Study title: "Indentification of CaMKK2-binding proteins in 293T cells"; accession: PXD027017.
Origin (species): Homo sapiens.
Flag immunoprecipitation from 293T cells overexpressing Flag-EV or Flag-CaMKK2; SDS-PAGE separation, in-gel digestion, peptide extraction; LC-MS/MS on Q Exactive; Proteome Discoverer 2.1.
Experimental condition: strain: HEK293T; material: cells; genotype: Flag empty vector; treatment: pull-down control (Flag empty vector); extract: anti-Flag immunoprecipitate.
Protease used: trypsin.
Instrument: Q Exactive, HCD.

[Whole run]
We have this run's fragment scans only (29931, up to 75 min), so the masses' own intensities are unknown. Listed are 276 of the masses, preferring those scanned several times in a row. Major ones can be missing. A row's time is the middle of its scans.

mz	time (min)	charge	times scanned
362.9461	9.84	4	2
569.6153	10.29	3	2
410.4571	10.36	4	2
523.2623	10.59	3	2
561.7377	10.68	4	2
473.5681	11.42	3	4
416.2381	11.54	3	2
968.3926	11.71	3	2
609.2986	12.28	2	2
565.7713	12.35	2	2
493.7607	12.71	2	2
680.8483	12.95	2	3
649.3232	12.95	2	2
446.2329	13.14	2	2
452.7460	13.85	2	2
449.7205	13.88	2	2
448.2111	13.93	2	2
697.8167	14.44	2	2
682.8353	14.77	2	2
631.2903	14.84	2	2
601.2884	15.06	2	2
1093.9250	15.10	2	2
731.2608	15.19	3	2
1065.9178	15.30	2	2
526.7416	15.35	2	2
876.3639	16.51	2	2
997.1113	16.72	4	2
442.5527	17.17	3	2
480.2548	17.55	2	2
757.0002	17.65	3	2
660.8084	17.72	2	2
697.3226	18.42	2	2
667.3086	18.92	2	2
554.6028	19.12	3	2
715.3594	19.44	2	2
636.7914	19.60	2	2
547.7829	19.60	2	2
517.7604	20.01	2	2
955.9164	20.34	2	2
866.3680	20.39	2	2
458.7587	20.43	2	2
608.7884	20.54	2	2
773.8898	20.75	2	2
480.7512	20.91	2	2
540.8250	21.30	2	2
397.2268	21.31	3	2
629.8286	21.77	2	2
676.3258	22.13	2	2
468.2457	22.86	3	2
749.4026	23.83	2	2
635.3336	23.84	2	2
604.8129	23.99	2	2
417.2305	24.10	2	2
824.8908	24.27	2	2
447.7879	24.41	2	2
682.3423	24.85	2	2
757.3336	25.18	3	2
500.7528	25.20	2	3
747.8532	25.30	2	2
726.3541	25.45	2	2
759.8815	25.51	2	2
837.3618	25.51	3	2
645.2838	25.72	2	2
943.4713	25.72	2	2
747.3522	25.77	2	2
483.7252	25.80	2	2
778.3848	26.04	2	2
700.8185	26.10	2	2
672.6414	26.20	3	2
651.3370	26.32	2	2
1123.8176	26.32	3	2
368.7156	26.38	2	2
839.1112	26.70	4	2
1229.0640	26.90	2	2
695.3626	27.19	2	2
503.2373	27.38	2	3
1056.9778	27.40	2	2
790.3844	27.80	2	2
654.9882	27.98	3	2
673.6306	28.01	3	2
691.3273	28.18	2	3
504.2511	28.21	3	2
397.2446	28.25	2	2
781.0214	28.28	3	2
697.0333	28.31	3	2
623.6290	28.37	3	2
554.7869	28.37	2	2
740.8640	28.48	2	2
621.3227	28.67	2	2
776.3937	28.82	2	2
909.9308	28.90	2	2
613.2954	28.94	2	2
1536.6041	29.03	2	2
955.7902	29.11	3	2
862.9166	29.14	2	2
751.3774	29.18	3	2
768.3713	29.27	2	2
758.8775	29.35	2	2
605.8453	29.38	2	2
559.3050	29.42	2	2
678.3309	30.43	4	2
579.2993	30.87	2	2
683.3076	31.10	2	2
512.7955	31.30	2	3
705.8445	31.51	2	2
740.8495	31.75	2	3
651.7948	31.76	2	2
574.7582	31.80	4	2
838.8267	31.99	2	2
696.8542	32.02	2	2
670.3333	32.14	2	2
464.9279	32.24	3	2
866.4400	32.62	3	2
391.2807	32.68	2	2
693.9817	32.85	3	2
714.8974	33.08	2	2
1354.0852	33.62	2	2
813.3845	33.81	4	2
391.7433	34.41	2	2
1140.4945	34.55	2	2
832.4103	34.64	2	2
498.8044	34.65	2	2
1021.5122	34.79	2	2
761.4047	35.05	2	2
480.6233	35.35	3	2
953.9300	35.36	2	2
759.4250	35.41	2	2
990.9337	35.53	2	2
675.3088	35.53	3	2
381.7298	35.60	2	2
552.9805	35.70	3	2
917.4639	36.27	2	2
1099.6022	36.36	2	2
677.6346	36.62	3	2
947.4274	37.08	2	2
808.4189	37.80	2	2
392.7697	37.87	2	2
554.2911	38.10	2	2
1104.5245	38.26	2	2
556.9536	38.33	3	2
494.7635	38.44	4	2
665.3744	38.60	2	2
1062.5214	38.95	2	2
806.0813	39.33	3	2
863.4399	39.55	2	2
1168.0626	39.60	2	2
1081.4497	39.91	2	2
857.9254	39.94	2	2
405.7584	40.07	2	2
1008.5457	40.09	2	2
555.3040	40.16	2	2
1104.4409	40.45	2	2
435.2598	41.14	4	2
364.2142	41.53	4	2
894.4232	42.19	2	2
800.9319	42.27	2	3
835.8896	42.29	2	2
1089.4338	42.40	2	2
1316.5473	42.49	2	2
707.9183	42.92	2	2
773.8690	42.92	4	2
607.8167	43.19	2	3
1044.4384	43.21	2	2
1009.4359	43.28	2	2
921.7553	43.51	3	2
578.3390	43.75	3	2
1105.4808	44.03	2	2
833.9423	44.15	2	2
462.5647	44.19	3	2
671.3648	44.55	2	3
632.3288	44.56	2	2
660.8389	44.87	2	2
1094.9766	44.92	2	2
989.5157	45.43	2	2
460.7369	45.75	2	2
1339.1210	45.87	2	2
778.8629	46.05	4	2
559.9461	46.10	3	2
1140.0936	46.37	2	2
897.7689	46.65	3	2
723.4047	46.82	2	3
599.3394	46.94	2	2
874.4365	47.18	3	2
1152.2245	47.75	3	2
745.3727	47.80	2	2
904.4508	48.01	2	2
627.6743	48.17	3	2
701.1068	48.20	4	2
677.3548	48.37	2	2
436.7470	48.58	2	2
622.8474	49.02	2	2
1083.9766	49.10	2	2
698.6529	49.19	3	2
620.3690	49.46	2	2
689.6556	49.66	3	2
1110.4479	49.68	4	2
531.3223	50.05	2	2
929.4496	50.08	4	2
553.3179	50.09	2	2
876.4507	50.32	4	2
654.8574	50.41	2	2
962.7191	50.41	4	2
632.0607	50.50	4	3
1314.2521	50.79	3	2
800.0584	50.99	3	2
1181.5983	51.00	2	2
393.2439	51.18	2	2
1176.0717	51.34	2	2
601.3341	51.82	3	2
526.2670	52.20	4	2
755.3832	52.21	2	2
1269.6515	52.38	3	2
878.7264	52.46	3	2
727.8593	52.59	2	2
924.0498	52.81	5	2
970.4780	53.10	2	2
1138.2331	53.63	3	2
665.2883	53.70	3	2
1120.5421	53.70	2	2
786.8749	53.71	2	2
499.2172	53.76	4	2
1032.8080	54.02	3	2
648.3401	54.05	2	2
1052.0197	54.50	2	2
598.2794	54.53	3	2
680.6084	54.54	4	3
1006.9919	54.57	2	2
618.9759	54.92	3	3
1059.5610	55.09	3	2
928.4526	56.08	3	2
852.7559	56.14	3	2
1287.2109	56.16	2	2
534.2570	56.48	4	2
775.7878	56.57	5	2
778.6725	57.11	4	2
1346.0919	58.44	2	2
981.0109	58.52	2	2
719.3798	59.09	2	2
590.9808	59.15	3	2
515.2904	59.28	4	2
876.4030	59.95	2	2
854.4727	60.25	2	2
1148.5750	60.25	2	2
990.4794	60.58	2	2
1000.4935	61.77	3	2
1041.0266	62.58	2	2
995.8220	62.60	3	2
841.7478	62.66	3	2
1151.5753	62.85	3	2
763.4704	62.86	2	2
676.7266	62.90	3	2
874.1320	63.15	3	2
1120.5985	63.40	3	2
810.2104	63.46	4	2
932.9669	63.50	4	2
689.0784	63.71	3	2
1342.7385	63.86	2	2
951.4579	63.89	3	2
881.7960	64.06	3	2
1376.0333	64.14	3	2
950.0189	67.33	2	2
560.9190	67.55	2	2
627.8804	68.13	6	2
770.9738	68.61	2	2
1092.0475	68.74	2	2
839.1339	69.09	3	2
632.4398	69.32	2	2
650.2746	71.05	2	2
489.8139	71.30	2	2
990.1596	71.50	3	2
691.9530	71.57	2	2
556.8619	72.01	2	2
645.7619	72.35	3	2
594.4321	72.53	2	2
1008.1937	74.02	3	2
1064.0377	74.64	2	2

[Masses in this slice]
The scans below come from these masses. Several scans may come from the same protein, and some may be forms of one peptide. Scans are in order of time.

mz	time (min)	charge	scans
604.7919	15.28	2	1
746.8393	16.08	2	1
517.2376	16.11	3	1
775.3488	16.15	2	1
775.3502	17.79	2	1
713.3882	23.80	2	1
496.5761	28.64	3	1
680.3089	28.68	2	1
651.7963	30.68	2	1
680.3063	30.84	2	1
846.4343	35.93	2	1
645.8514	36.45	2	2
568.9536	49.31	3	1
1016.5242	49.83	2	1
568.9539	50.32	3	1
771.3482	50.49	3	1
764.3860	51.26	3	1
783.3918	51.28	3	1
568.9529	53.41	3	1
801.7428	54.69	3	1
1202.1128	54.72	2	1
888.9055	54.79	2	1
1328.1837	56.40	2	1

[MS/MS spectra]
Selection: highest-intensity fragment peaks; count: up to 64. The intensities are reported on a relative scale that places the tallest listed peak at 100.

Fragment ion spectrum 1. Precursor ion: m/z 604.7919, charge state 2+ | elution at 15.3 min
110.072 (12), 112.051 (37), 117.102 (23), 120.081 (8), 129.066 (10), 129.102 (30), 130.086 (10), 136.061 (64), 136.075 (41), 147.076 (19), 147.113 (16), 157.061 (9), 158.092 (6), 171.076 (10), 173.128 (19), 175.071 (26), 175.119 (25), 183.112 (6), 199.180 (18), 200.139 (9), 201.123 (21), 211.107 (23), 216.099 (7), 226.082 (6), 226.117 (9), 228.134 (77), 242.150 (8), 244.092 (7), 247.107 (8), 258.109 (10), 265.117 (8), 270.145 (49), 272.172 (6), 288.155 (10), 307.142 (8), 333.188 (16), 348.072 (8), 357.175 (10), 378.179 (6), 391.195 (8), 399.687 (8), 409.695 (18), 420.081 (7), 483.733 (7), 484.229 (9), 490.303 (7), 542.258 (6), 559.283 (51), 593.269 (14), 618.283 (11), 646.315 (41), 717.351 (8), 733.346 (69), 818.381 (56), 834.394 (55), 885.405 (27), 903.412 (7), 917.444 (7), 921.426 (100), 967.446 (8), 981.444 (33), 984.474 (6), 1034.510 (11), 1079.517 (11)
Best match: SSLSTSSPESAR (prob. 99%)
Peak identities:
- y1 +R, 175.119
- y3 +SA, 333.188
- y5 +PE, 559.283
- y6 +S, 646.315
- y7 +S, 733.346
- y8 +T, 834.394
- y9 +S, 921.426
- y10 +L, 1034.510
- b2 +SS, 175.071
- b3 +L, 288.155
- y1-NH3, 158.092
- y5-NH3, 542.258
- y9-H2O, 903.412
- b2-H2O, 157.061
- b3-H2O, 270.145
- b4-H2O, 357.175
- a2, 147.076

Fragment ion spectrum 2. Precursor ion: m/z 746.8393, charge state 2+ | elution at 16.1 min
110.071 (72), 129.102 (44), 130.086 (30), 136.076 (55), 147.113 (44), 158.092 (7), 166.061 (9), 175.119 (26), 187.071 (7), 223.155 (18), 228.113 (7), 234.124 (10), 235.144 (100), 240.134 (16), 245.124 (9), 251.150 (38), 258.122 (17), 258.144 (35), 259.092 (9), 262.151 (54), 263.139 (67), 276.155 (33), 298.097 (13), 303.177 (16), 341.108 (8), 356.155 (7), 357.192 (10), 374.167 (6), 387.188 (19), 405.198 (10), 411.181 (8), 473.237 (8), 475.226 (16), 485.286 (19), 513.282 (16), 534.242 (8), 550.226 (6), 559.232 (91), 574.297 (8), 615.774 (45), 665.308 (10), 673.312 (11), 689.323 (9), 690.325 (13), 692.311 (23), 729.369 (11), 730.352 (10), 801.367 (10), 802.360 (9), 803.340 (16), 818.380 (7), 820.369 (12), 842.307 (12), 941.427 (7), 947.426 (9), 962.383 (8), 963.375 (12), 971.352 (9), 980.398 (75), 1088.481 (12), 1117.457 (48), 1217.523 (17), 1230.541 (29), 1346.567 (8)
Best match: YVLHC[+57.0215]QGTEEEK (prob. 99%)
Peak identities:
- y1 +K, 147.113
- y2 +E, 276.155
- y3 +E, 405.198
- y4 +E, 534.242
- y6 +GT, 692.311
- y7 +Q, 820.369
- y8 +C[+57.0215], 980.398
- y9 +H, 1117.457
- y9²⁺, 559.232
- y10 +L, 1230.541
- y10²⁺, 615.774
- y11²⁺ +V, 665.308
- b2 +YV, 263.139
- b4 +LH, 513.282
- b5 +C[+57.0215], 673.312
- b6 +Q, 801.367
- b9 +GTE, 1088.481
- b10 +E, 1217.523
- b11 +E, 1346.567
- y1-H2O, 129.102
- y1-NH3, 130.086
- y2-H2O, 258.144
- y3-H2O, 387.188
- y7-H2O, 802.360
- y7-NH3, 803.340
- y8-H2O, 962.383
- y8-NH3, 963.375
- y9-H2O²⁺, 550.226
- b8-H2O, 941.427
- a2, 235.144
- a4, 485.286
- int(LH-CO), 223.155
- int(LH), 251.150
- int(EE), 259.092
- int(HC[+57.0215]), 298.097
- int(LHC[+57.0215]), 411.181
- imm(H), 110.071
- imm(Y), 136.076

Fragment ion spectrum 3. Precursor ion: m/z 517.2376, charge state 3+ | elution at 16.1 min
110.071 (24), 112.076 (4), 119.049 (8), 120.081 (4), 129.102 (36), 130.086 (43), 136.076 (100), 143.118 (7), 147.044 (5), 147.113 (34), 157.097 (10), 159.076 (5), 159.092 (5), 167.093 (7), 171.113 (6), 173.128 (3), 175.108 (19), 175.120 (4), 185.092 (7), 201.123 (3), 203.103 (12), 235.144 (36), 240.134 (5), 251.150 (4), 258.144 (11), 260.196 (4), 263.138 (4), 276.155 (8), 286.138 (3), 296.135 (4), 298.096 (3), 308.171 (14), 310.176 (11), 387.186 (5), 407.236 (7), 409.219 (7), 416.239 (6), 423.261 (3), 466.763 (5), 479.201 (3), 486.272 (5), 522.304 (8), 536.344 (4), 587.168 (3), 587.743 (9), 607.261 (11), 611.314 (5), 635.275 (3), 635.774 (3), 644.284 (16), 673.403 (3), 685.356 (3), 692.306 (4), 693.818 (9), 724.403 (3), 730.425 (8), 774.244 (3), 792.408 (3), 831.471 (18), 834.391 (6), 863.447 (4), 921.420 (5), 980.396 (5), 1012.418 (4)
Compared with scan 2, the neutral mass is about 57.03 Da heavier. Shared peaks include that scan's b2, y1, y2, y6 and y8. Moved by the same mass, divided by the ion's charge: that scan's y9²⁺ to 587.743, y10²⁺ to 644.284, y11²⁺ to 693.818.
Best match: YVLH[+57.0215]C[+57.0215]QGTEEEK (prob. 75%)
Peak identities:
- y1 +K, 147.113
- y2 +E, 276.155
- y3²⁺ +E, 203.103
- y6 +GTE, 692.306
- y8 +C[+57.0215]Q, 980.396
- y9²⁺ +H[+57.0215], 587.743
- y10²⁺ +L, 644.284
- y11²⁺ +V, 693.818
- b2 +YV, 263.138
- y1-H2O, 129.102
- y1-NH3, 130.086
- y2-H2O, 258.144
- y3-H2O, 387.186
- y10-H2O²⁺, 635.275
- y10-NH3²⁺, 635.774
- a2, 235.144
- int(GT), 159.076
- int(LH[+57.0215]), 308.171
- imm(H), 110.071
- imm(Y), 136.076

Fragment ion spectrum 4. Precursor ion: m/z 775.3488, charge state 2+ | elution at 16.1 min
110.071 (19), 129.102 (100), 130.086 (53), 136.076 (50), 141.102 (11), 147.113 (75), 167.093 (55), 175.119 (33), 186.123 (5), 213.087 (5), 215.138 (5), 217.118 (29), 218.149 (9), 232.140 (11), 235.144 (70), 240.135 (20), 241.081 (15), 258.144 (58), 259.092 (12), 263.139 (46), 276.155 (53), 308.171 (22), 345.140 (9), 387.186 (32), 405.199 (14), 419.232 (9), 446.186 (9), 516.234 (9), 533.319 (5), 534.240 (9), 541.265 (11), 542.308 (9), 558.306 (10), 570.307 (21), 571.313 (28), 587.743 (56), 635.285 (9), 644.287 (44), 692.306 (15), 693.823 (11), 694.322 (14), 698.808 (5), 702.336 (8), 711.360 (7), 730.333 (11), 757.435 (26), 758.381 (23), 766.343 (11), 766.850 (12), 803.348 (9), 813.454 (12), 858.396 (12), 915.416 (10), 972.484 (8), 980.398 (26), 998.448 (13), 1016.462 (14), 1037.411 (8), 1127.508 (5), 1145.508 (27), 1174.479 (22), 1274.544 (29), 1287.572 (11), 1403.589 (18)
Relative to scan 2, the neutral mass is about 57.02 Da heavier. Shared peaks include scan 2's b2, y1, y2, y3, y4, y6 and y8. Moved by the same mass: scan 2's b4 to 570.307, b5 to 730.333, b6 to 858.396, b9 to 1145.508, b10 to 1274.544.
Best match: YVLH[+57.0215]C[+57.0215]QGTEEEK (prob. 90%)
Peak identities:
- y1 +K, 147.113
- y2 +E, 276.155
- y3 +E, 405.199
- y4 +E, 534.240
- y5 +T, 635.285
- y6 +G, 692.306
- y8 +C[+57.0215]Q, 980.398
- y9 +H[+57.0215], 1174.479
- y9²⁺, 587.743
- y10 +L, 1287.572
- y10²⁺, 644.287
- y11²⁺ +V, 693.823
- b2 +YV, 263.139
- b4 +LH[+57.0215], 570.307
- b5 +C[+57.0215], 730.333
- b6 +Q, 858.396
- b7 +G, 915.416
- b8 +T, 1016.462
- b9 +E, 1145.508
- b10 +E, 1274.544
- b11 +E, 1403.589
- y1-H2O, 129.102
- y1-NH3, 130.086
- y2-H2O, 258.144
- y3-H2O, 387.186
- y4-H2O, 516.234
- y7-NH3, 803.348
- b8-H2O, 998.448
- a2, 235.144
- a4, 542.308
- a5, 702.336
- p-H2O²⁺, 766.343
- int(EE-H2O), 241.081
- int(EE), 259.092
- int(LH[+57.0215]), 308.171
- imm(H), 110.071
- imm(Y), 136.076
- y11²⁺+i, 694.322
- p-H2O²⁺+i, 766.850

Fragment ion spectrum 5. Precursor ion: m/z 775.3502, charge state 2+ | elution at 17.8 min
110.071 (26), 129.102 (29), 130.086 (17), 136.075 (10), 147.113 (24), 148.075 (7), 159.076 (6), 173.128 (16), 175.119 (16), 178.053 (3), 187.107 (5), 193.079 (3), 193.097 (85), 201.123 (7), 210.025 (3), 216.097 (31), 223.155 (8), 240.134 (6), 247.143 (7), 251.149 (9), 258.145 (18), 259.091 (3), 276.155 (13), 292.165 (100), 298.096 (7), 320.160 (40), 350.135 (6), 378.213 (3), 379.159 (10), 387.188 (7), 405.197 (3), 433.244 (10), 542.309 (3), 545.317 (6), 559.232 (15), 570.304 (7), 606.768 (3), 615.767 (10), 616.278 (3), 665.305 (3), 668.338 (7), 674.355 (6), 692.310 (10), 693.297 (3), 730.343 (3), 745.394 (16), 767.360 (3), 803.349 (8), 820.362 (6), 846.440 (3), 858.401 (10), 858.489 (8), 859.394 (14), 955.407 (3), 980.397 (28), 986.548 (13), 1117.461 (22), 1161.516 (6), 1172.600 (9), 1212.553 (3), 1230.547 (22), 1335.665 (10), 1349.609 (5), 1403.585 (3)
Same precursor as scan 4, but 2 min later. A modification may sit on another residue here, which would move the fragments between the two sites. The peaks in common include that scan's b4, b6, b11, y1, y2, y3, y6 and y8.
Best match: [+57.0215]-YVLHC[+57.0215]QGTEEEK (prob. 85%)
Peak identities:
- y1 +K, 147.113
- y2 +E, 276.155
- y3 +E, 405.197
- y6 +GTE, 692.310
- y7 +Q, 820.362
- y8 +C[+57.0215], 980.397
- y9 +H, 1117.461
- y9²⁺, 559.232
- y10 +L, 1230.547
- y10²⁺, 615.767
- y11²⁺ +V, 665.305
- b2 +[+57.0215]-YV, 320.160
- b3 +L, 433.244
- b4 +H, 570.304
- b6 +C[+57.0215]Q, 858.401
- b11, 1403.585
- y1-H2O, 129.102
- y1-NH3, 130.086
- y2-H2O, 258.145
- y3-H2O, 387.188
- y7-NH3, 803.349
- y10-H2O²⁺, 606.768
- b11-H2O²⁺, 693.297
- a1, 193.097
- a2, 292.165
- a4, 542.309
- int(GT), 159.076
- int(LH-CO), 223.155
- int(LH), 251.149
- int(EE), 259.091
- int(HC[+57.0215]), 298.096
- imm(H), 110.071
- imm(Y), 136.075

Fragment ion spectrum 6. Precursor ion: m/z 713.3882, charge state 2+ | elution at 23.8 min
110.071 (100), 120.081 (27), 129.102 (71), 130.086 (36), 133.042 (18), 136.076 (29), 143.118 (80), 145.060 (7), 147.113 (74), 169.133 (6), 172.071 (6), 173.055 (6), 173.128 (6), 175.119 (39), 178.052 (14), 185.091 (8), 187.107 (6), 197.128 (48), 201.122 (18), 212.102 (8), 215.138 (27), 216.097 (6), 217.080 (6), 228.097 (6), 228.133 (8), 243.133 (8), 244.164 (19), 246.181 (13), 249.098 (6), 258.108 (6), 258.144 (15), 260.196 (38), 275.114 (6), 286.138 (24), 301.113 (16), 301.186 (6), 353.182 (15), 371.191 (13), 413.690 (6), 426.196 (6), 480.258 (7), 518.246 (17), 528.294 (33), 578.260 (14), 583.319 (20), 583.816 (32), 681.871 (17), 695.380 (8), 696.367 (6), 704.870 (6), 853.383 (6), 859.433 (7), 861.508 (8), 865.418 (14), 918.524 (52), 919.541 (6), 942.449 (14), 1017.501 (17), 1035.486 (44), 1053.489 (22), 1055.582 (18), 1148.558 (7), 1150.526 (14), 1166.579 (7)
Best match: LEQHGGSGSLSIIK (prob. 99%)
Peak identities:
- y1 +K, 147.113
- y2 +I, 260.196
- y9, 861.508
- y10 +G, 918.524
- y11 +H, 1055.582
- y11²⁺, 528.294
- b2 +LE, 243.133
- b3 +Q, 371.191
- b9, 853.383
- b11 +LS, 1053.489
- b12 +I, 1166.579
- y1-H2O, 129.102
- y1-NH3, 130.086
- y12-H2O²⁺, 583.319
- y12-NH3²⁺, 583.816
- b3-H2O, 353.182
- b11-H2O, 1035.486
- b11-H2O²⁺, 518.246
- b12-H2O, 1148.558
- a2, 215.138
- p-NH3²⁺, 704.870
- int(GS), 145.060
- int(SL-CO), 173.128
- int(SL), 201.122
- int(EQ), 258.108
- int(GSL), 258.144
- imm(H), 110.071

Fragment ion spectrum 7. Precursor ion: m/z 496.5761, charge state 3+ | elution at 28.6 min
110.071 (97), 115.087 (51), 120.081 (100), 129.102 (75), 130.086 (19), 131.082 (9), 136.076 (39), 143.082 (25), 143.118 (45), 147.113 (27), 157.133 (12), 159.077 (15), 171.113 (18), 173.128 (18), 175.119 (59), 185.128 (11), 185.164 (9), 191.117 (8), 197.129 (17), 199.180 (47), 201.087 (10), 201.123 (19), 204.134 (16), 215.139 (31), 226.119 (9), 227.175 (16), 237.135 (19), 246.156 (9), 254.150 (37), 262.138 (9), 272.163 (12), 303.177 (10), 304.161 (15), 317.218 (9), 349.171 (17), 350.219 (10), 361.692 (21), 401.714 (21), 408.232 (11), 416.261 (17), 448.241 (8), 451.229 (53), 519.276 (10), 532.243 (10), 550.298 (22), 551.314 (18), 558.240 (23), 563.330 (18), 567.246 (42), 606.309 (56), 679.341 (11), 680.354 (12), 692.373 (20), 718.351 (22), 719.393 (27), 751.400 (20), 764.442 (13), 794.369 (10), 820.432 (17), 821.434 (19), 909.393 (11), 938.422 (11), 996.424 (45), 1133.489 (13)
Best match: AALVHSDDEVFER (prob. 99%)
Peak identities:
- y1 +R, 175.119
- y2 +E, 304.161
- y3 +F, 451.229
- y3²⁺, 226.119
- y4 +V, 550.298
- y5 +E, 679.341
- y6 +D, 794.369
- y7 +D, 909.393
- y8 +S, 996.424
- y9 +H, 1133.489
- y9²⁺, 567.246
- b2 +AA, 143.082
- b9, 938.422
- y9-H2O²⁺, 558.240
- a2, 115.087
- int(LVH), 350.219
- imm(H), 110.071
- imm(F), 120.081
Another precursor seems to contribute: ASLISAVSDK, charge 2, m/z 495.78; its peaks: y1 147.113, b2 159.077, y2 262.138, b3 272.163, y3 349.171, y4 448.241, y5 519.276, y6 606.309, y7 719.393

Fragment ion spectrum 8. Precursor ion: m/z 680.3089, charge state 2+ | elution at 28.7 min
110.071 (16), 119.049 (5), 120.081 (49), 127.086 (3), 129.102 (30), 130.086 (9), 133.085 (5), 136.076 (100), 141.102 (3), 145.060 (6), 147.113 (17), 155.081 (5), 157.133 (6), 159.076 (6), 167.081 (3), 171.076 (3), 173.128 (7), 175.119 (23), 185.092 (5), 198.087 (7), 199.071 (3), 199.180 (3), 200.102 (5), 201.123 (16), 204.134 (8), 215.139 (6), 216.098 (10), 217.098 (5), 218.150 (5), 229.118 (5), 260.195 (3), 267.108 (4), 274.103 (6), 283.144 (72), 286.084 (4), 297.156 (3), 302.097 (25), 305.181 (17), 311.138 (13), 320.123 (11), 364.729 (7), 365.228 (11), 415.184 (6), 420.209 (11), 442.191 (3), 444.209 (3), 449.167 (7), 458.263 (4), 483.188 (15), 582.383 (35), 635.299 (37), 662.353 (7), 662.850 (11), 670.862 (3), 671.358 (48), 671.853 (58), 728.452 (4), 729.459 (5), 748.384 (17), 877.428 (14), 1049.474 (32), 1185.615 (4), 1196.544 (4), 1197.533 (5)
Best match: YFD[+57.0215]EISQDTGK (prob. 90%)
Peak identities:
- y1 +K, 147.113
- y2 +G, 204.134
- y3 +T, 305.181
- y4 +D, 420.209
- y6 +SQ, 635.299
- y7 +I, 748.384
- y8 +E, 877.428
- y9 +D[+57.0215], 1049.474
- y10 +F, 1196.544
- b2 +YF, 311.138
- b3 +D[+57.0215], 483.188
- y1-H2O, 129.102
- y1-NH3, 130.086
- a2, 283.144
- int(TG), 159.076
- int(IS-CO), 173.128
- int(SQ-H2O), 198.087
- int(IS), 201.123
- int(SQ), 216.098
- int(DTG), 274.103
- int(D[+57.0215]E), 302.097
- int(FD[+57.0215]), 320.123
- int(D[+57.0215]EI), 415.184
- int(ISQD), 444.209
- int(FD[+57.0215]E), 449.167
- imm(F), 120.081
- imm(Y), 136.076

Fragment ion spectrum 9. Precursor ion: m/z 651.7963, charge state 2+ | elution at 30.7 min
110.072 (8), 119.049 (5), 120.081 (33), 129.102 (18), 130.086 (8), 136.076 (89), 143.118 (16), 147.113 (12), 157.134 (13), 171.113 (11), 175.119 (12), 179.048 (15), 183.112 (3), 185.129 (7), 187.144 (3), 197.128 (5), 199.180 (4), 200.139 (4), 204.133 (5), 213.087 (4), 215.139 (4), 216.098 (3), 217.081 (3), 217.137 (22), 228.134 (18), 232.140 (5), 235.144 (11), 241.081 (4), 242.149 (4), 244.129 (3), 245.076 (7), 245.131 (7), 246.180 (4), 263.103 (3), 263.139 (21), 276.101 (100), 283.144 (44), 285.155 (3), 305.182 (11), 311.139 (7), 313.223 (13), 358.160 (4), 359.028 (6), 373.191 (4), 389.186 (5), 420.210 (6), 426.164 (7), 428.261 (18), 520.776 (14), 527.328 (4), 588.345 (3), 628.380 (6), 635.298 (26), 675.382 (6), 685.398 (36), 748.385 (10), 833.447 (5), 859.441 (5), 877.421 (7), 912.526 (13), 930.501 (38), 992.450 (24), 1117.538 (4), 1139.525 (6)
Against scan 8, the neutral mass is about 57.03 Da lighter. Shared peaks include that scan's b2, y1, y2, y3, y4, y6, y7 and y8. Shifted by that mass: that scan's b3 to 426.164, y9 to 992.450, y10 to 1139.525.
Best match: YFDEISQDTGK (prob. 99%)
Peak identities:
- y1 +K, 147.113
- y2 +G, 204.133
- y3 +T, 305.182
- y4 +D, 420.210
- y6 +SQ, 635.298
- y7 +I, 748.385
- y8 +E, 877.421
- y9 +D, 992.450
- y10 +F, 1139.525
- b2 +YF, 311.139
- b3 +D, 426.164
- y1-H2O, 129.102
- y1-NH3, 130.086
- a2, 283.144
- int(DEI), 358.160
- imm(F), 120.081
- imm(Y), 136.076

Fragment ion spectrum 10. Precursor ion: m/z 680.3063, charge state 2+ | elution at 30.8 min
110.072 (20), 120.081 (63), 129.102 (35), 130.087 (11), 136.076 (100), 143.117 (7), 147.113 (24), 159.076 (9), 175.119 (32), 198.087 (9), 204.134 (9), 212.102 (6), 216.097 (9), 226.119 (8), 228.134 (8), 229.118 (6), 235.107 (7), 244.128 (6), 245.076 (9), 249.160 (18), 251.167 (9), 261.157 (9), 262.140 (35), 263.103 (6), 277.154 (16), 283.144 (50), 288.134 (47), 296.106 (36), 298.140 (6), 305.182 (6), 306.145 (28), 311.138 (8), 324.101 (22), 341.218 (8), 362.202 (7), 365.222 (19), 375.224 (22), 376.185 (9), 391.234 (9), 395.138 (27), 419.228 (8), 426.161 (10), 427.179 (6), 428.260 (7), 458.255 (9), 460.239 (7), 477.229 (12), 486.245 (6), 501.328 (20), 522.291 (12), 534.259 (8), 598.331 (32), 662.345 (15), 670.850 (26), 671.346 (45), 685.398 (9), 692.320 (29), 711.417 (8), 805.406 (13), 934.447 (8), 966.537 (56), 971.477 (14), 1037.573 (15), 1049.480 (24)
Same precursor as scan 8, but 2 min later. A modification may sit on another residue here, which would move the fragments between the two sites. The peaks in common include that scan's b2, y1, y2, y3 and y9.
Best match: YFDEISQD[+57.0215]TGK (prob. 70%)
Peak identities:
- y1 +K, 147.113
- y2 +G, 204.134
- y3 +T, 305.182
- y4 +D[+57.0215], 477.229
- y6 +SQ, 692.320
- y7 +I, 805.406
- y8 +E, 934.447
- y9 +D, 1049.480
- b2 +YF, 311.138
- b3 +D, 426.161
- y1-H2O, 129.102
- y1-NH3, 130.087
- a2, 283.144
- imm(F), 120.081
- imm(Y), 136.076

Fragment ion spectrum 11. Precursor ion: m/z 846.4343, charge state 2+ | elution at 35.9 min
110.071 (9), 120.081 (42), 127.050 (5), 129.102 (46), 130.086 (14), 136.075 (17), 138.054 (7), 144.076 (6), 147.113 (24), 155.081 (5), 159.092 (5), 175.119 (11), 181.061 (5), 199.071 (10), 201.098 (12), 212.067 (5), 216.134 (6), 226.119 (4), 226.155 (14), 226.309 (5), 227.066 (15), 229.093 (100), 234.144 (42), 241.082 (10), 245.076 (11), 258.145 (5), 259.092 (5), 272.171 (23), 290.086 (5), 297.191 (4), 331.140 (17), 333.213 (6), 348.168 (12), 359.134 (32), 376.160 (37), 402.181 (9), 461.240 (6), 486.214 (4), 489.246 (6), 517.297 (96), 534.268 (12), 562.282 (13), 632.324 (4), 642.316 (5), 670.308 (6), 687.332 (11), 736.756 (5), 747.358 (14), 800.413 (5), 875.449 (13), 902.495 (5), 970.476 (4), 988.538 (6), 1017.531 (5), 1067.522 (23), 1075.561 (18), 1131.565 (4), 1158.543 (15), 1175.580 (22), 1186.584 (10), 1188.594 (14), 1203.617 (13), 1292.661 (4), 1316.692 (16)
Best match: [+57.0215]-NGFIQSLKDDPSVSK (prob. 70%)
Peak identities:
- y1 +K, 147.113
- y2 +S, 234.144
- y3 +V, 333.213
- y5 +PS, 517.297
- y6 +D, 632.324
- y7 +D, 747.358
- y8 +K, 875.449
- y9 +L, 988.538
- y10 +S, 1075.561
- y11 +Q, 1203.617
- y12 +I, 1316.692
- b2 +[+57.0215]-NG, 229.093
- b3 +F, 376.160
- b4 +I, 489.246
- b10, 1175.580
- y1-H2O, 129.102
- y1-NH3, 130.086
- y2-H2O, 216.134
- y11-NH3, 1186.584
- b2-NH3, 212.067
- b3-NH3, 359.134
- b10-NH3, 1158.543
- a1, 144.076
- a2, 201.098
- a3, 348.168
- imm(F), 120.081

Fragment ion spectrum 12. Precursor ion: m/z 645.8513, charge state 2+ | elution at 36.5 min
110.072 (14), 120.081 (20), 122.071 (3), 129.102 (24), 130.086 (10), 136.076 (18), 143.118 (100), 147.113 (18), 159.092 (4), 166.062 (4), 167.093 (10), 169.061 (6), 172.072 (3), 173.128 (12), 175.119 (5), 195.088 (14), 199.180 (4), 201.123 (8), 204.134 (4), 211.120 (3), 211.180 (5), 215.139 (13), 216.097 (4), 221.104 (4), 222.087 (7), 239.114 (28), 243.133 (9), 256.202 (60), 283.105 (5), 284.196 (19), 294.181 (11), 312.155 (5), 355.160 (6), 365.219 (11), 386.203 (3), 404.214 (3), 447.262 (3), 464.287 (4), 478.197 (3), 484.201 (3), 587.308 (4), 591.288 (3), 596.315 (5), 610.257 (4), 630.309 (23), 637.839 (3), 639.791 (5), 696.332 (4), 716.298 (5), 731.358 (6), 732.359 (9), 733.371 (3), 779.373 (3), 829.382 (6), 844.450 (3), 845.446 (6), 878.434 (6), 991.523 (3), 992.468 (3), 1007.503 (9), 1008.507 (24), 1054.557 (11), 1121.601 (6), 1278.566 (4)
Best match: [+57.0215]-ILYLTPEQEK (prob. 70%)
Peak identities:
- y1 +K, 147.113
- y3 +QE, 404.214
- y5 +PE, 630.309
- y6 +T, 731.358
- y8 +YL, 1007.503
- b2 +[+57.0215]-IL, 284.196
- b3 +Y, 447.262
- y1-H2O, 129.102
- y1-NH3, 130.086
- y3-H2O, 386.203
- a1, 143.118
- a2, 256.202
- int(LT), 215.139
- int(PEQ), 355.160
- int(PEQE), 484.201
- imm(Y), 136.076

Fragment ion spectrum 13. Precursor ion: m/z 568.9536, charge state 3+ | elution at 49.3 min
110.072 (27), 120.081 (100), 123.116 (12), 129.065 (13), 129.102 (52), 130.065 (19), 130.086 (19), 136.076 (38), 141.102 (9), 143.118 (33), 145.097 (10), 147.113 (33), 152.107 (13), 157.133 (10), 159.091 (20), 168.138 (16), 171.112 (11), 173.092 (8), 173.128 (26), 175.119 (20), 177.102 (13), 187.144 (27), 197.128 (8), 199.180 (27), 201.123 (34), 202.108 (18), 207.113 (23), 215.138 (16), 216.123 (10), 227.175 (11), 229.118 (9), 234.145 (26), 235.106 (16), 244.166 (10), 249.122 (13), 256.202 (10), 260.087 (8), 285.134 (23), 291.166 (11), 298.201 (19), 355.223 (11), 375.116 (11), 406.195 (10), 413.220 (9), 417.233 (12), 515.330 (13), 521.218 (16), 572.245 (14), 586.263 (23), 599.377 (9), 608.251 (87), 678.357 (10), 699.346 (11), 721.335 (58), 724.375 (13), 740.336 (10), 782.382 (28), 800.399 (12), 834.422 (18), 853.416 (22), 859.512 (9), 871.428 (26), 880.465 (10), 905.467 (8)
Best match: FHTEALTALLSDD[+57.0215]SK (prob. 70%)
Peak identities:
- y1 +K, 147.113
- y2 +S, 234.145
- y3 +D[+57.0215], 406.195
- y4 +D, 521.218
- y5 +S, 608.251
- y6 +L, 721.335
- y7 +L, 834.422
- y8 +A, 905.467
- b2 +FH, 285.134
- b5 +TEA, 586.263
- b6 +L, 699.346
- b7 +T, 800.399
- b8 +A, 871.428
- y1-H2O, 129.102
- y1-NH3, 130.086
- b7-H2O, 782.382
- b8-H2O, 853.416
- int(TA-CO), 145.097
- int(TA), 173.092
- int(LS-CO), 173.128
- int(LT-CO), 187.144
- int(LT-H2O), 197.128
- int(LL-CO), 199.180
- int(LS), 201.123
- int(LT), 215.138
- int(LL), 227.175
- int(D[+57.0215]S), 260.087
- int(SDD[+57.0215]), 375.116
- imm(H), 110.072
- imm(F), 120.081

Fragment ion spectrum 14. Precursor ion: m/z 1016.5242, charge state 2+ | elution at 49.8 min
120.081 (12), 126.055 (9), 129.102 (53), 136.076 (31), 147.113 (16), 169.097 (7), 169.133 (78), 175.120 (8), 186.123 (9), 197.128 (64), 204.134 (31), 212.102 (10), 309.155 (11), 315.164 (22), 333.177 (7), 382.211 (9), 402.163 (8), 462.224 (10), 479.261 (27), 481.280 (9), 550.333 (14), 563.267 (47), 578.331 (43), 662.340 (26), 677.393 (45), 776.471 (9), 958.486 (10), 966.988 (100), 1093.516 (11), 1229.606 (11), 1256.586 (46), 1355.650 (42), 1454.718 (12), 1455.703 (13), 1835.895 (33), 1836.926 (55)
Best match: VPPNGLVVYC[+57.0215]GTIVTEEGK (prob. 99%)
Peak identities:
- y1 +K, 147.113
- y2 +G, 204.134
- y3 +E, 333.177
- y4 +E, 462.224
- y5 +T, 563.267
- y6 +V, 662.340
- y10, 1093.516
- y11 +Y, 1256.586
- y12 +V, 1355.650
- y13 +V, 1454.718
- y17, 1835.895
- y18²⁺ +P, 966.988
- b2 +VP, 197.128
- b6, 578.331
- b7 +V, 677.393
- b8 +V, 776.471
- y1-H2O, 129.102
- y2-H2O, 186.123
- y3-H2O, 315.164
- y18-NH3²⁺, 958.486
- a2, 169.133
- a6, 550.333
- int(PN), 212.102
- int(PPN), 309.155
- int(PNGL), 382.211
- int(PPNGL), 479.261
- int(PNGLV), 481.280
- imm(Y), 136.076

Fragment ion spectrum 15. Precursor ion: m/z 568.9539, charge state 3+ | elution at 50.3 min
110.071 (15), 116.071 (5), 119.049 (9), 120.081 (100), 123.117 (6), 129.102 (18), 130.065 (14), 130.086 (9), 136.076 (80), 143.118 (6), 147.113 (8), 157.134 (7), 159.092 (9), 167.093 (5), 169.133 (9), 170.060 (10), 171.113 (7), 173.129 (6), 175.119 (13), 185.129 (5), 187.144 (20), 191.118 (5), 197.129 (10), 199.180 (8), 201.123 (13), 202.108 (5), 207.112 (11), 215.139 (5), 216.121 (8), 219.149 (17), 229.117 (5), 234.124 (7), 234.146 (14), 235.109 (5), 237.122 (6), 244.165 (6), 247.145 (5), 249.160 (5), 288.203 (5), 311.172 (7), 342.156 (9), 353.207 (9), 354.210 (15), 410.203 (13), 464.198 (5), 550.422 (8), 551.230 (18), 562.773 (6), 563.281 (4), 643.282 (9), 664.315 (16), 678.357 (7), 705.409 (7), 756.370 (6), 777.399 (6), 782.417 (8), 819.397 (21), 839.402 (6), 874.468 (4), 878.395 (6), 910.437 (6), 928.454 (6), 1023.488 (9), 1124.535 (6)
Best match: [+57.0215]-FHTEALTALLSDDSK (prob. 35%) or FH[+57.0215]TEALTALLSDDSK (prob. 35%)
Peak identities for the leading candidate:
- y1 +K, 147.113
- y2 +S, 234.146
- y4 +DD, 464.198
- y5 +S, 551.230
- y6 +L, 664.315
- y7 +L, 777.399
- b2 +[+57.0215]-FH, 342.156
- b5 +TEA, 643.282
- b6 +L, 756.370
- b8 +TA, 928.454
- y1-H2O, 129.102
- y1-NH3, 130.086
- b7-H2O, 839.402
- b8-H2O, 910.437
- p-NH3³⁺, 563.281
- imm(H), 110.071
- imm(F), 120.081

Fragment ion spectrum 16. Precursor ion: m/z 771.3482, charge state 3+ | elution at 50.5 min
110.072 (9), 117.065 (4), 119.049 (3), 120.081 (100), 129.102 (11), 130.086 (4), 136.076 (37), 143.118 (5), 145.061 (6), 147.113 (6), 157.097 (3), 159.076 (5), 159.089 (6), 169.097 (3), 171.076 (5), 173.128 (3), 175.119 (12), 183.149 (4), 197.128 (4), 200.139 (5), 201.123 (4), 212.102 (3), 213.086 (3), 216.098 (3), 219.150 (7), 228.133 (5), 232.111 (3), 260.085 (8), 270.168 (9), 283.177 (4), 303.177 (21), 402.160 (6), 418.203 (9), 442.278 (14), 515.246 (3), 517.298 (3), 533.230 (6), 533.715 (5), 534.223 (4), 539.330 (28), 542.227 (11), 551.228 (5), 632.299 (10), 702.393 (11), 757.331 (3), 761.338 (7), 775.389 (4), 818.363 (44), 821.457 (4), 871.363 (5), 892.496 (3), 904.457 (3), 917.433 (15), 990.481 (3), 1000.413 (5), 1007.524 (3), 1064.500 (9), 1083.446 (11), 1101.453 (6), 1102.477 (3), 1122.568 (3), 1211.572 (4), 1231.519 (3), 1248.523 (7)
Best match: NGYHGDLNETFFVGEVDDGAR (prob. 99%)
Peak identities:
- y1 +R, 175.119
- y3 +GA, 303.177
- y4 +D, 418.203
- y5 +D, 533.230
- y6 +V, 632.299
- y7 +E, 761.338
- y8 +G, 818.363
- y9 +V, 917.433
- y10 +F, 1064.500
- y11 +F, 1211.572
- b7, 757.331
- b8 +N, 871.363
- b9 +E, 1000.413
- b10 +T, 1101.453
- b10²⁺, 551.228
- b11 +F, 1248.523
- b10-H2O, 1083.446
- b10-H2O²⁺, 542.227
- int(VG-CO), 129.102
- int(VG), 157.097
- int(LN-CO), 200.139
- int(LN), 228.133
- imm(H), 110.072
- imm(F), 120.081
- imm(Y), 136.076

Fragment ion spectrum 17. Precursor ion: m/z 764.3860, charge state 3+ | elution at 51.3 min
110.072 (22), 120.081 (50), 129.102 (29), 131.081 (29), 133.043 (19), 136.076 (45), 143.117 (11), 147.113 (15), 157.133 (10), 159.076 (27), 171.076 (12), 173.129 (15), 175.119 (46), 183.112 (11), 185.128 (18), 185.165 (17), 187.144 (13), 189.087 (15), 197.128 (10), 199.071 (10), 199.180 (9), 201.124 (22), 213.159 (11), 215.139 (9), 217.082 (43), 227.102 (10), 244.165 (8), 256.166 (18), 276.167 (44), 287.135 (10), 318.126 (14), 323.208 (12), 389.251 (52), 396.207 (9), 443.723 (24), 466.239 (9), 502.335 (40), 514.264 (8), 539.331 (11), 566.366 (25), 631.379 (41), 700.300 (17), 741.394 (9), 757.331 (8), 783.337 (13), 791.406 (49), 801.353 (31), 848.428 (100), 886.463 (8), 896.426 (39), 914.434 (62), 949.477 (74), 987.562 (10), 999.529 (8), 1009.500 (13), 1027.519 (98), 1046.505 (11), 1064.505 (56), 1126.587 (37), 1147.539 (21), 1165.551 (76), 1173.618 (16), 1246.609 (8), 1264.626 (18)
Best match: SAQFEHTLLVTDTGC[+57.0215]EILTR (prob. 99%)
Peak identities:
- y1 +R, 175.119
- y2 +T, 276.167
- y3 +L, 389.251
- y4 +I, 502.335
- y5 +E, 631.379
- y6 +C[+57.0215], 791.406
- y6²⁺, 396.207
- y7 +G, 848.428
- y8 +T, 949.477
- y9 +D, 1064.505
- y10 +T, 1165.551
- y11 +V, 1264.626
- b2 +SA, 159.076
- b3 +Q, 287.135
- b6 +FEH, 700.300
- b7 +T, 801.353
- b8 +L, 914.434
- b9 +L, 1027.519
- b9²⁺, 514.264
- b10 +V, 1126.587
- y8-H2O²⁺, 466.239
- y10-H2O, 1147.539
- y11-H2O, 1246.609
- b7-H2O, 783.337
- b8-H2O, 896.426
- a2, 131.081
- a9, 999.529
- int(VT-CO), 173.129
- int(VT-H2O), 183.112
- int(LV-CO), 185.165
- int(TL-CO), 187.144
- int(TD-CO), 189.087
- int(TL-H2O), 197.128
- int(TD-H2O), 199.071
- int(VT), 201.124
- int(LV), 213.159
- int(TL), 215.139
- int(TD), 217.082
- imm(H), 110.072
- imm(F), 120.081
- imm(C(cam)), 133.043

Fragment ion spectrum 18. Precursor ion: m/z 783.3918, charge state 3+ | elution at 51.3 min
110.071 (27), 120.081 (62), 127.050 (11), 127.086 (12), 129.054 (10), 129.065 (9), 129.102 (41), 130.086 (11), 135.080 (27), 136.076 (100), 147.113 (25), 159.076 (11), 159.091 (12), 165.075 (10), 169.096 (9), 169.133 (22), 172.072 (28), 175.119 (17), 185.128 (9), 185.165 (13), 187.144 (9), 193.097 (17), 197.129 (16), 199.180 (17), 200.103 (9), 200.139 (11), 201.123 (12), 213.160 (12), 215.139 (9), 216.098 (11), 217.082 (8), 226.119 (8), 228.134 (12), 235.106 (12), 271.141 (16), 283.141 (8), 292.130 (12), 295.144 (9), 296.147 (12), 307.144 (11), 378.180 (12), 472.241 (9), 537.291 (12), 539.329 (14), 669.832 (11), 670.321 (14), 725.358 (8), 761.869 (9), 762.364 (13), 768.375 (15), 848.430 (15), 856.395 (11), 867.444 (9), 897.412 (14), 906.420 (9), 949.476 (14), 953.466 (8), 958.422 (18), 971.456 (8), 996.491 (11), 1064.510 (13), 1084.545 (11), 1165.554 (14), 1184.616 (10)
Best match: [+57.0215]-SAQFEHTLLVTDTGC[+57.0215]EILTR (prob. 15%) or SAQFEH[+57.0215]TLLVTDTGC[+57.0215]EILTR (prob. 15%) or SAQFE[+57.0215]HTLLVTDTGC[+57.0215]EILTR (prob. 5%)
Peak identities for the leading candidate:
- y1 +R, 175.119
- y7, 848.430
- y8 +T, 949.476
- y9 +D, 1064.510
- y10 +T, 1165.554
- b2 +[+57.0215]-SA, 216.098
- b8, 971.456
- b9 +L, 1084.545
- imm(H), 110.071
- imm(F), 120.081

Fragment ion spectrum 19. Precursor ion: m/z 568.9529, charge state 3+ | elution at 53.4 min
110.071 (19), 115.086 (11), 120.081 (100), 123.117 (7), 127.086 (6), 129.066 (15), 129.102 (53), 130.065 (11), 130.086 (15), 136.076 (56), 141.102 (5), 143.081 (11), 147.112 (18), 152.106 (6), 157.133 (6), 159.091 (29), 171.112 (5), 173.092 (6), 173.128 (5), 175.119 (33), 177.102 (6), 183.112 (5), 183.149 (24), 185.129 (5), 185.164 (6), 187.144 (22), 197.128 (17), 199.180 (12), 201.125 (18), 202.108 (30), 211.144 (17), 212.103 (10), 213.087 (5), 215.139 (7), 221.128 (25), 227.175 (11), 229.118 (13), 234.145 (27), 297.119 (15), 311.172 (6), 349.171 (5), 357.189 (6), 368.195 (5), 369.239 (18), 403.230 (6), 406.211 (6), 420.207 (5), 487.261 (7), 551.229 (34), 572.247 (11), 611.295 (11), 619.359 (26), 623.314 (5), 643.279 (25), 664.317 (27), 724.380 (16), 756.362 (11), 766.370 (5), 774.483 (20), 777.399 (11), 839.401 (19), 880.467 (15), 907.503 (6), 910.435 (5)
Best match: [+57.0215]-FHTEALTALLSDDSK (prob. 55%) or FH[+57.0215]TEALTALLSDDSK (prob. 15%)
Peak identities for the leading candidate:
- y1 +K, 147.112
- y2 +S, 234.145
- y3 +D, 349.171
- y5 +SD, 551.229
- y6 +L, 664.317
- y7 +L, 777.399
- b4, 572.247
- b5 +A, 643.279
- b6 +L, 756.362
- y1-H2O, 129.102
- y1-NH3, 130.086
- y12-NH3²⁺, 623.314
- b7-H2O, 839.401
- b7-H2O²⁺, 420.207
- b8-H2O, 910.435
- a1, 177.102
- imm(H), 110.071
- imm(F), 120.081

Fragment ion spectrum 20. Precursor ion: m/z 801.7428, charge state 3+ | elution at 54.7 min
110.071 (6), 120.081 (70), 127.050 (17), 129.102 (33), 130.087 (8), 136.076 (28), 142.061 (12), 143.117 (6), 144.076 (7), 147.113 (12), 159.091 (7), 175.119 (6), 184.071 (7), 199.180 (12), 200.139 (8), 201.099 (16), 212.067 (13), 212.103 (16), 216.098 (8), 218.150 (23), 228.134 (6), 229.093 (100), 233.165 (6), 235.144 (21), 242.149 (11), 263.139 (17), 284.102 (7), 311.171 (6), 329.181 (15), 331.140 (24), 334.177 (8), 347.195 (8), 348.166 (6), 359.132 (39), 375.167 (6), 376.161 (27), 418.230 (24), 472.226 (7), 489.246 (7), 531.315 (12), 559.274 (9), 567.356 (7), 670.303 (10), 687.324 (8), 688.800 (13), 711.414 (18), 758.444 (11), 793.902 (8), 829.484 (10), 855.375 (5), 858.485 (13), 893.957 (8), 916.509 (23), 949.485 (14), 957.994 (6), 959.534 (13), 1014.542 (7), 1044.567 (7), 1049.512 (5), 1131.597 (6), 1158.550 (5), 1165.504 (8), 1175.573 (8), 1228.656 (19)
Best match: [+57.0215]-NGFIQSLKDDPSQSANLLAEAK (prob. 70%)
Peak identities:
- y1 +K, 147.113
- y2 +A, 218.150
- y3 +E, 347.195
- y4 +A, 418.230
- y5 +L, 531.315
- y7 +NL, 758.444
- y8 +A, 829.484
- y9 +S, 916.509
- y10 +Q, 1044.567
- y11 +S, 1131.597
- y12 +P, 1228.656
- y15²⁺ +KDD, 793.902
- y17²⁺ +SL, 893.957
- y18²⁺ +Q, 957.994
- y19²⁺ +I, 1014.542
- b2 +[+57.0215]-NG, 229.093
- b3 +F, 376.161
- b4 +I, 489.246
- b10, 1175.573
- y1-H2O, 129.102
- y1-NH3, 130.087
- y2-H2O, 200.139
- y3-H2O, 329.181
- y18-NH3²⁺, 949.485
- b2-NH3, 212.067
- b3-NH3, 359.132
- b4-NH3, 472.226
- b10-NH3, 1158.550
- a1, 144.076
- a2, 201.099
- a3, 348.166
- int(QS), 216.098
- int(NL), 228.134
- int(IQ), 242.149
- imm(F), 120.081

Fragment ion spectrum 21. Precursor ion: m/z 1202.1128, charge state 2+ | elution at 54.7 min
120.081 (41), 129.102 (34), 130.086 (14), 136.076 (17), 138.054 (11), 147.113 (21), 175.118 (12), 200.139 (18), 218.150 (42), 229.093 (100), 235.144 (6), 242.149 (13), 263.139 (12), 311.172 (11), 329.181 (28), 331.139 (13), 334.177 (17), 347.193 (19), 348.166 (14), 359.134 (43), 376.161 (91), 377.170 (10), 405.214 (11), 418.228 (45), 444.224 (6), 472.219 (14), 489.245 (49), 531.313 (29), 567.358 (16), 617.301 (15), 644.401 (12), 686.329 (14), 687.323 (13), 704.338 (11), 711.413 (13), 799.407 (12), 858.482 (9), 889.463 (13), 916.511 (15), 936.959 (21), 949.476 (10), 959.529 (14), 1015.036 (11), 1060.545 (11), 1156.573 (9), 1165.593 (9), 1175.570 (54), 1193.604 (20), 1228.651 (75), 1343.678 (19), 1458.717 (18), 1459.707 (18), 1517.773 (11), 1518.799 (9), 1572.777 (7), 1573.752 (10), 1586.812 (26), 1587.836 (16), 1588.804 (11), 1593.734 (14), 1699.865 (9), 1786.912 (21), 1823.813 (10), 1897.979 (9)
Best match: [+57.0215]-NGFIQSLKDDPSQSANLLAEAK (prob. 70%)
Peak identities:
- y1 +K, 147.113
- y2 +A, 218.150
- y3 +E, 347.193
- y4 +A, 418.228
- y5 +L, 531.313
- y6 +L, 644.401
- y9 +SAN, 916.511
- y12 +PSQ, 1228.651
- y13 +D, 1343.678
- y14 +D, 1458.717
- y15 +K, 1586.812
- y16 +L, 1699.865
- y17 +S, 1786.912
- b2 +[+57.0215]-NG, 229.093
- b3 +F, 376.161
- b4 +I, 489.245
- b5 +Q, 617.301
- b6 +S, 704.338
- b9 +LKD, 1060.545
- b10 +D, 1175.570
- b17²⁺, 936.959
- y1-H2O, 129.102
- y1-NH3, 130.086
- y2-H2O, 200.139
- y3-H2O, 329.181
- y18-NH3²⁺, 949.476
- b3-NH3, 359.134
- b4-NH3, 472.219
- b6-H2O, 686.329
- b7-H2O, 799.407
- a3, 348.166
- p-NH3²⁺, 1193.604
- int(IQ), 242.149
- imm(F), 120.081

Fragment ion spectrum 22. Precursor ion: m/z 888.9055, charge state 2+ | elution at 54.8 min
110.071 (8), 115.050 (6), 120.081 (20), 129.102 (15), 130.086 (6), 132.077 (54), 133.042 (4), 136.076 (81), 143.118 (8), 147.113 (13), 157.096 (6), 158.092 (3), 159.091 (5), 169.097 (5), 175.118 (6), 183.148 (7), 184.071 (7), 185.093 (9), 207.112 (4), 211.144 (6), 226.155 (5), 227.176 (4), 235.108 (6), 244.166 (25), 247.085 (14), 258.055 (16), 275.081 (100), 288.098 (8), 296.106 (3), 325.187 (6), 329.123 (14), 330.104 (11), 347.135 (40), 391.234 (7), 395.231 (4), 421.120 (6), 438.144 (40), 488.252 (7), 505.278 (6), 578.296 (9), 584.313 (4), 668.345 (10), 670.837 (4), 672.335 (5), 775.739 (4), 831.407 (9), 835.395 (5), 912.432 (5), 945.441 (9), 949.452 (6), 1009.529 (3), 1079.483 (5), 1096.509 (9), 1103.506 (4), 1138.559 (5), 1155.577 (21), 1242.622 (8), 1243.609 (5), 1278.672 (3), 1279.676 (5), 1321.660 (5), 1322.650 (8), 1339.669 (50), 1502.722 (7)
Best match: NC[+57.0215]YPSPLNYYNFPK (prob. 99%)
Peak identities:
- y1 +K, 147.113
- y2 +P, 244.166
- y3 +F, 391.234
- y4 +N, 505.278
- y5 +Y, 668.345
- y6 +Y, 831.407
- y7 +N, 945.441
- y9 +PL, 1155.577
- y9²⁺, 578.296
- y10 +S, 1242.622
- y11 +P, 1339.669
- y12 +Y, 1502.722
- b2 +NC[+57.0215], 275.081
- b3 +Y, 438.144
- y1-H2O, 129.102
- y1-NH3, 130.086
- y2-H2O, 226.155
- y4-NH3, 488.252
- y9-NH3, 1138.559
- y11-H2O, 1321.660
- y11-NH3, 1322.650
- b2-NH3, 258.055
- b3-NH3, 421.120
- a2, 247.085
- int(PS-CO), 157.096
- int(PL-CO), 183.148
- int(PS), 185.093
- int(PL), 211.144
- int(PLN), 325.187
- int(PSPL), 395.231
- int(PSPLNY), 672.335
- imm(F), 120.081
- imm(C(cam)), 133.042
- imm(Y), 136.076

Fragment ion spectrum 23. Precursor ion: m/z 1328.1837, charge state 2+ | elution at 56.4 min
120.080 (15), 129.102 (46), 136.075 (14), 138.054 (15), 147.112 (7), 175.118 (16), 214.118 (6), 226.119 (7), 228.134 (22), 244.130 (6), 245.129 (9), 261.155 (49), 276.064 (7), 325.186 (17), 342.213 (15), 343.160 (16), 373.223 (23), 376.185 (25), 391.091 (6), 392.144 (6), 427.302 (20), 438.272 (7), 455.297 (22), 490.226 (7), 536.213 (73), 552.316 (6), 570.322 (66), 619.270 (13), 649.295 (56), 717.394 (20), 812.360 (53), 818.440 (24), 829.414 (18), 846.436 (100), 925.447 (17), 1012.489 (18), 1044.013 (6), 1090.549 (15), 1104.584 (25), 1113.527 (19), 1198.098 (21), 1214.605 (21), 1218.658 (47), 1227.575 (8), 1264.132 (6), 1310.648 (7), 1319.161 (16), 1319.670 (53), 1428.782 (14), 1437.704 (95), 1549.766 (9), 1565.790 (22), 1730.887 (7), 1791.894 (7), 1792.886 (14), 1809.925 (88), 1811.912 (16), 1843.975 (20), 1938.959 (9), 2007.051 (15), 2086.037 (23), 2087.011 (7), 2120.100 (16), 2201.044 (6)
Best match: KVNIDFEPFKPINTSLYLC[+57.0215]DNK (prob. 99%)
Peak identities:
- y1 +K, 147.112
- y2 +N, 261.155
- y3 +D, 376.185
- y4 +C[+57.0215], 536.213
- y5 +L, 649.295
- y6 +Y, 812.360
- y7 +L, 925.447
- y8 +S, 1012.489
- y9 +T, 1113.527
- y10 +N, 1227.575
- y12 +PI, 1437.704
- y13 +K, 1565.790
- y15 +PF, 1809.925
- y16 +E, 1938.959
- y17 +F, 2086.037
- y18 +D, 2201.044
- y20²⁺ +NI, 1214.605
- y21²⁺ +V, 1264.132
- b3 +KVN, 342.213
- b4 +I, 455.297
- b5 +D, 570.322
- b6 +F, 717.394
- b7 +E, 846.436
- b9 +PF, 1090.549
- b10 +K, 1218.658
- b12 +PI, 1428.782
- b15 +NTS, 1730.887
- b16 +L, 1843.975
- b17 +Y, 2007.051
- b20²⁺ +LC[+57.0215]D, 1198.098
- y1-H2O, 129.102
- y2-NH3, 244.130
- y15-H2O, 1791.894
- y15-NH3, 1792.886
- b3-NH3, 325.186
- b4-NH3, 438.272
- b5-H2O, 552.316
- b7-NH3, 829.414
- a4, 427.302
- a7, 818.440
- p-H2O²⁺, 1319.161
- p-NH3²⁺, 1319.670
- int(VN), 214.118
- int(NI), 228.134
- int(PF), 245.129
- int(C[+57.0215]D), 276.064
- int(NID), 343.160
- int(PFK), 373.223
- int(DFE), 392.144
- int(NIDF), 490.226
- imm(F), 120.080
- imm(Y), 136.075

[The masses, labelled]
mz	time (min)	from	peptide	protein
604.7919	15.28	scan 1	SSLSTSSPESAR	PACRGL
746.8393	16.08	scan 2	YVLHC[+57.0215]QGTEEEK	ETF1
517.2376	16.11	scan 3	YVLH[+57.0215]C[+57.0215]QGTEEEK (uncertain)	ETF1, if the peptide is right
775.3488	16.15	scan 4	YVLH[+57.0215]C[+57.0215]QGTEEEK	ETF1
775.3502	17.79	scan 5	[+57.0215]-YVLHC[+57.0215]QGTEEEK	ETF1
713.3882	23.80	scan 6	LEQHGGSGSLSIIK	PACRGL
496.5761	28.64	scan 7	AALVHSDDEVFER	PACRGL
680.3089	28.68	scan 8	YFD[+57.0215]EISQDTGK	ETF1
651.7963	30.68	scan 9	YFDEISQDTGK	ETF1
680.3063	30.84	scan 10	YFDEISQD[+57.0215]TGK (uncertain)	ETF1, if the peptide is right
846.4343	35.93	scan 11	[+57.0215]-NGFIQSLKDDPSVSK (uncertain)	spa of Staphylococcus aureus, a contaminant, if the peptide is right
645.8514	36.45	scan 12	[+57.0215]-ILYLTPEQEK (uncertain)	ETF1, if the peptide is right
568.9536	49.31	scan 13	FHTEALTALLSDD[+57.0215]SK (uncertain)	ETF1, if the peptide is right
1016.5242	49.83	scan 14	VPPNGLVVYC[+57.0215]GTIVTEEGK	ETF1
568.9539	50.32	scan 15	[+57.0215]-FHTEALTALLSDDSK (only a guess)	ETF1, if the peptide is right
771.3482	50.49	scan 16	NGYHGDLNETFFVGEVDDGAR	METAP1
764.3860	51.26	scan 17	SAQFEHTLLVTDTGC[+57.0215]EILTR	METAP1
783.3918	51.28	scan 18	[+57.0215]-SAQFEHTLLVTDTGC[+57.0215]EILTR (only a guess)	METAP1, if the peptide is right
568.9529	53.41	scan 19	[+57.0215]-FHTEALTALLSDDSK (uncertain)	ETF1, if the peptide is right
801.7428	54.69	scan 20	[+57.0215]-NGFIQSLKDDPSQSANLLAEAK (uncertain)	spa of Staphylococcus aureus, a contaminant, if the peptide is right
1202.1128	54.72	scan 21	[+57.0215]-NGFIQSLKDDPSQSANLLAEAK (uncertain)	spa of Staphylococcus aureus, a contaminant, if the peptide is right
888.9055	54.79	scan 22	NC[+57.0215]YPSPLNYYNFPK	METAP1
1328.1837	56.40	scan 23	KVNIDFEPFKPINTSLYLC[+57.0215]DNK	ETF1

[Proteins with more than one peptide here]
- Scans 1, 6 and 7: 3 peptides of PACRG-like protein (PACRGL, Q8N7B6). These scans cover residues 41-52, 165-177 and 224-237 of its 248 residues.
- Scans 2, 4, 5, 8, 9, 14 and 23: 4 peptides of Eukaryotic peptide chain release factor subunit 1 (ETF1, P62495). These scans cover residues 88-106, 109-130, 290-300 and 331-342 of its 437 residues. Scans 3, 10, 12, 13, 15 and 19 may belong here too.
- Scans 16, 17 and 22: 3 peptides of Methionine aminopeptidase 1 (METAP1, P53582). These scans cover residues 178-191, 226-246 and 354-373 of its 386 residues. Scan 18 may belong here too.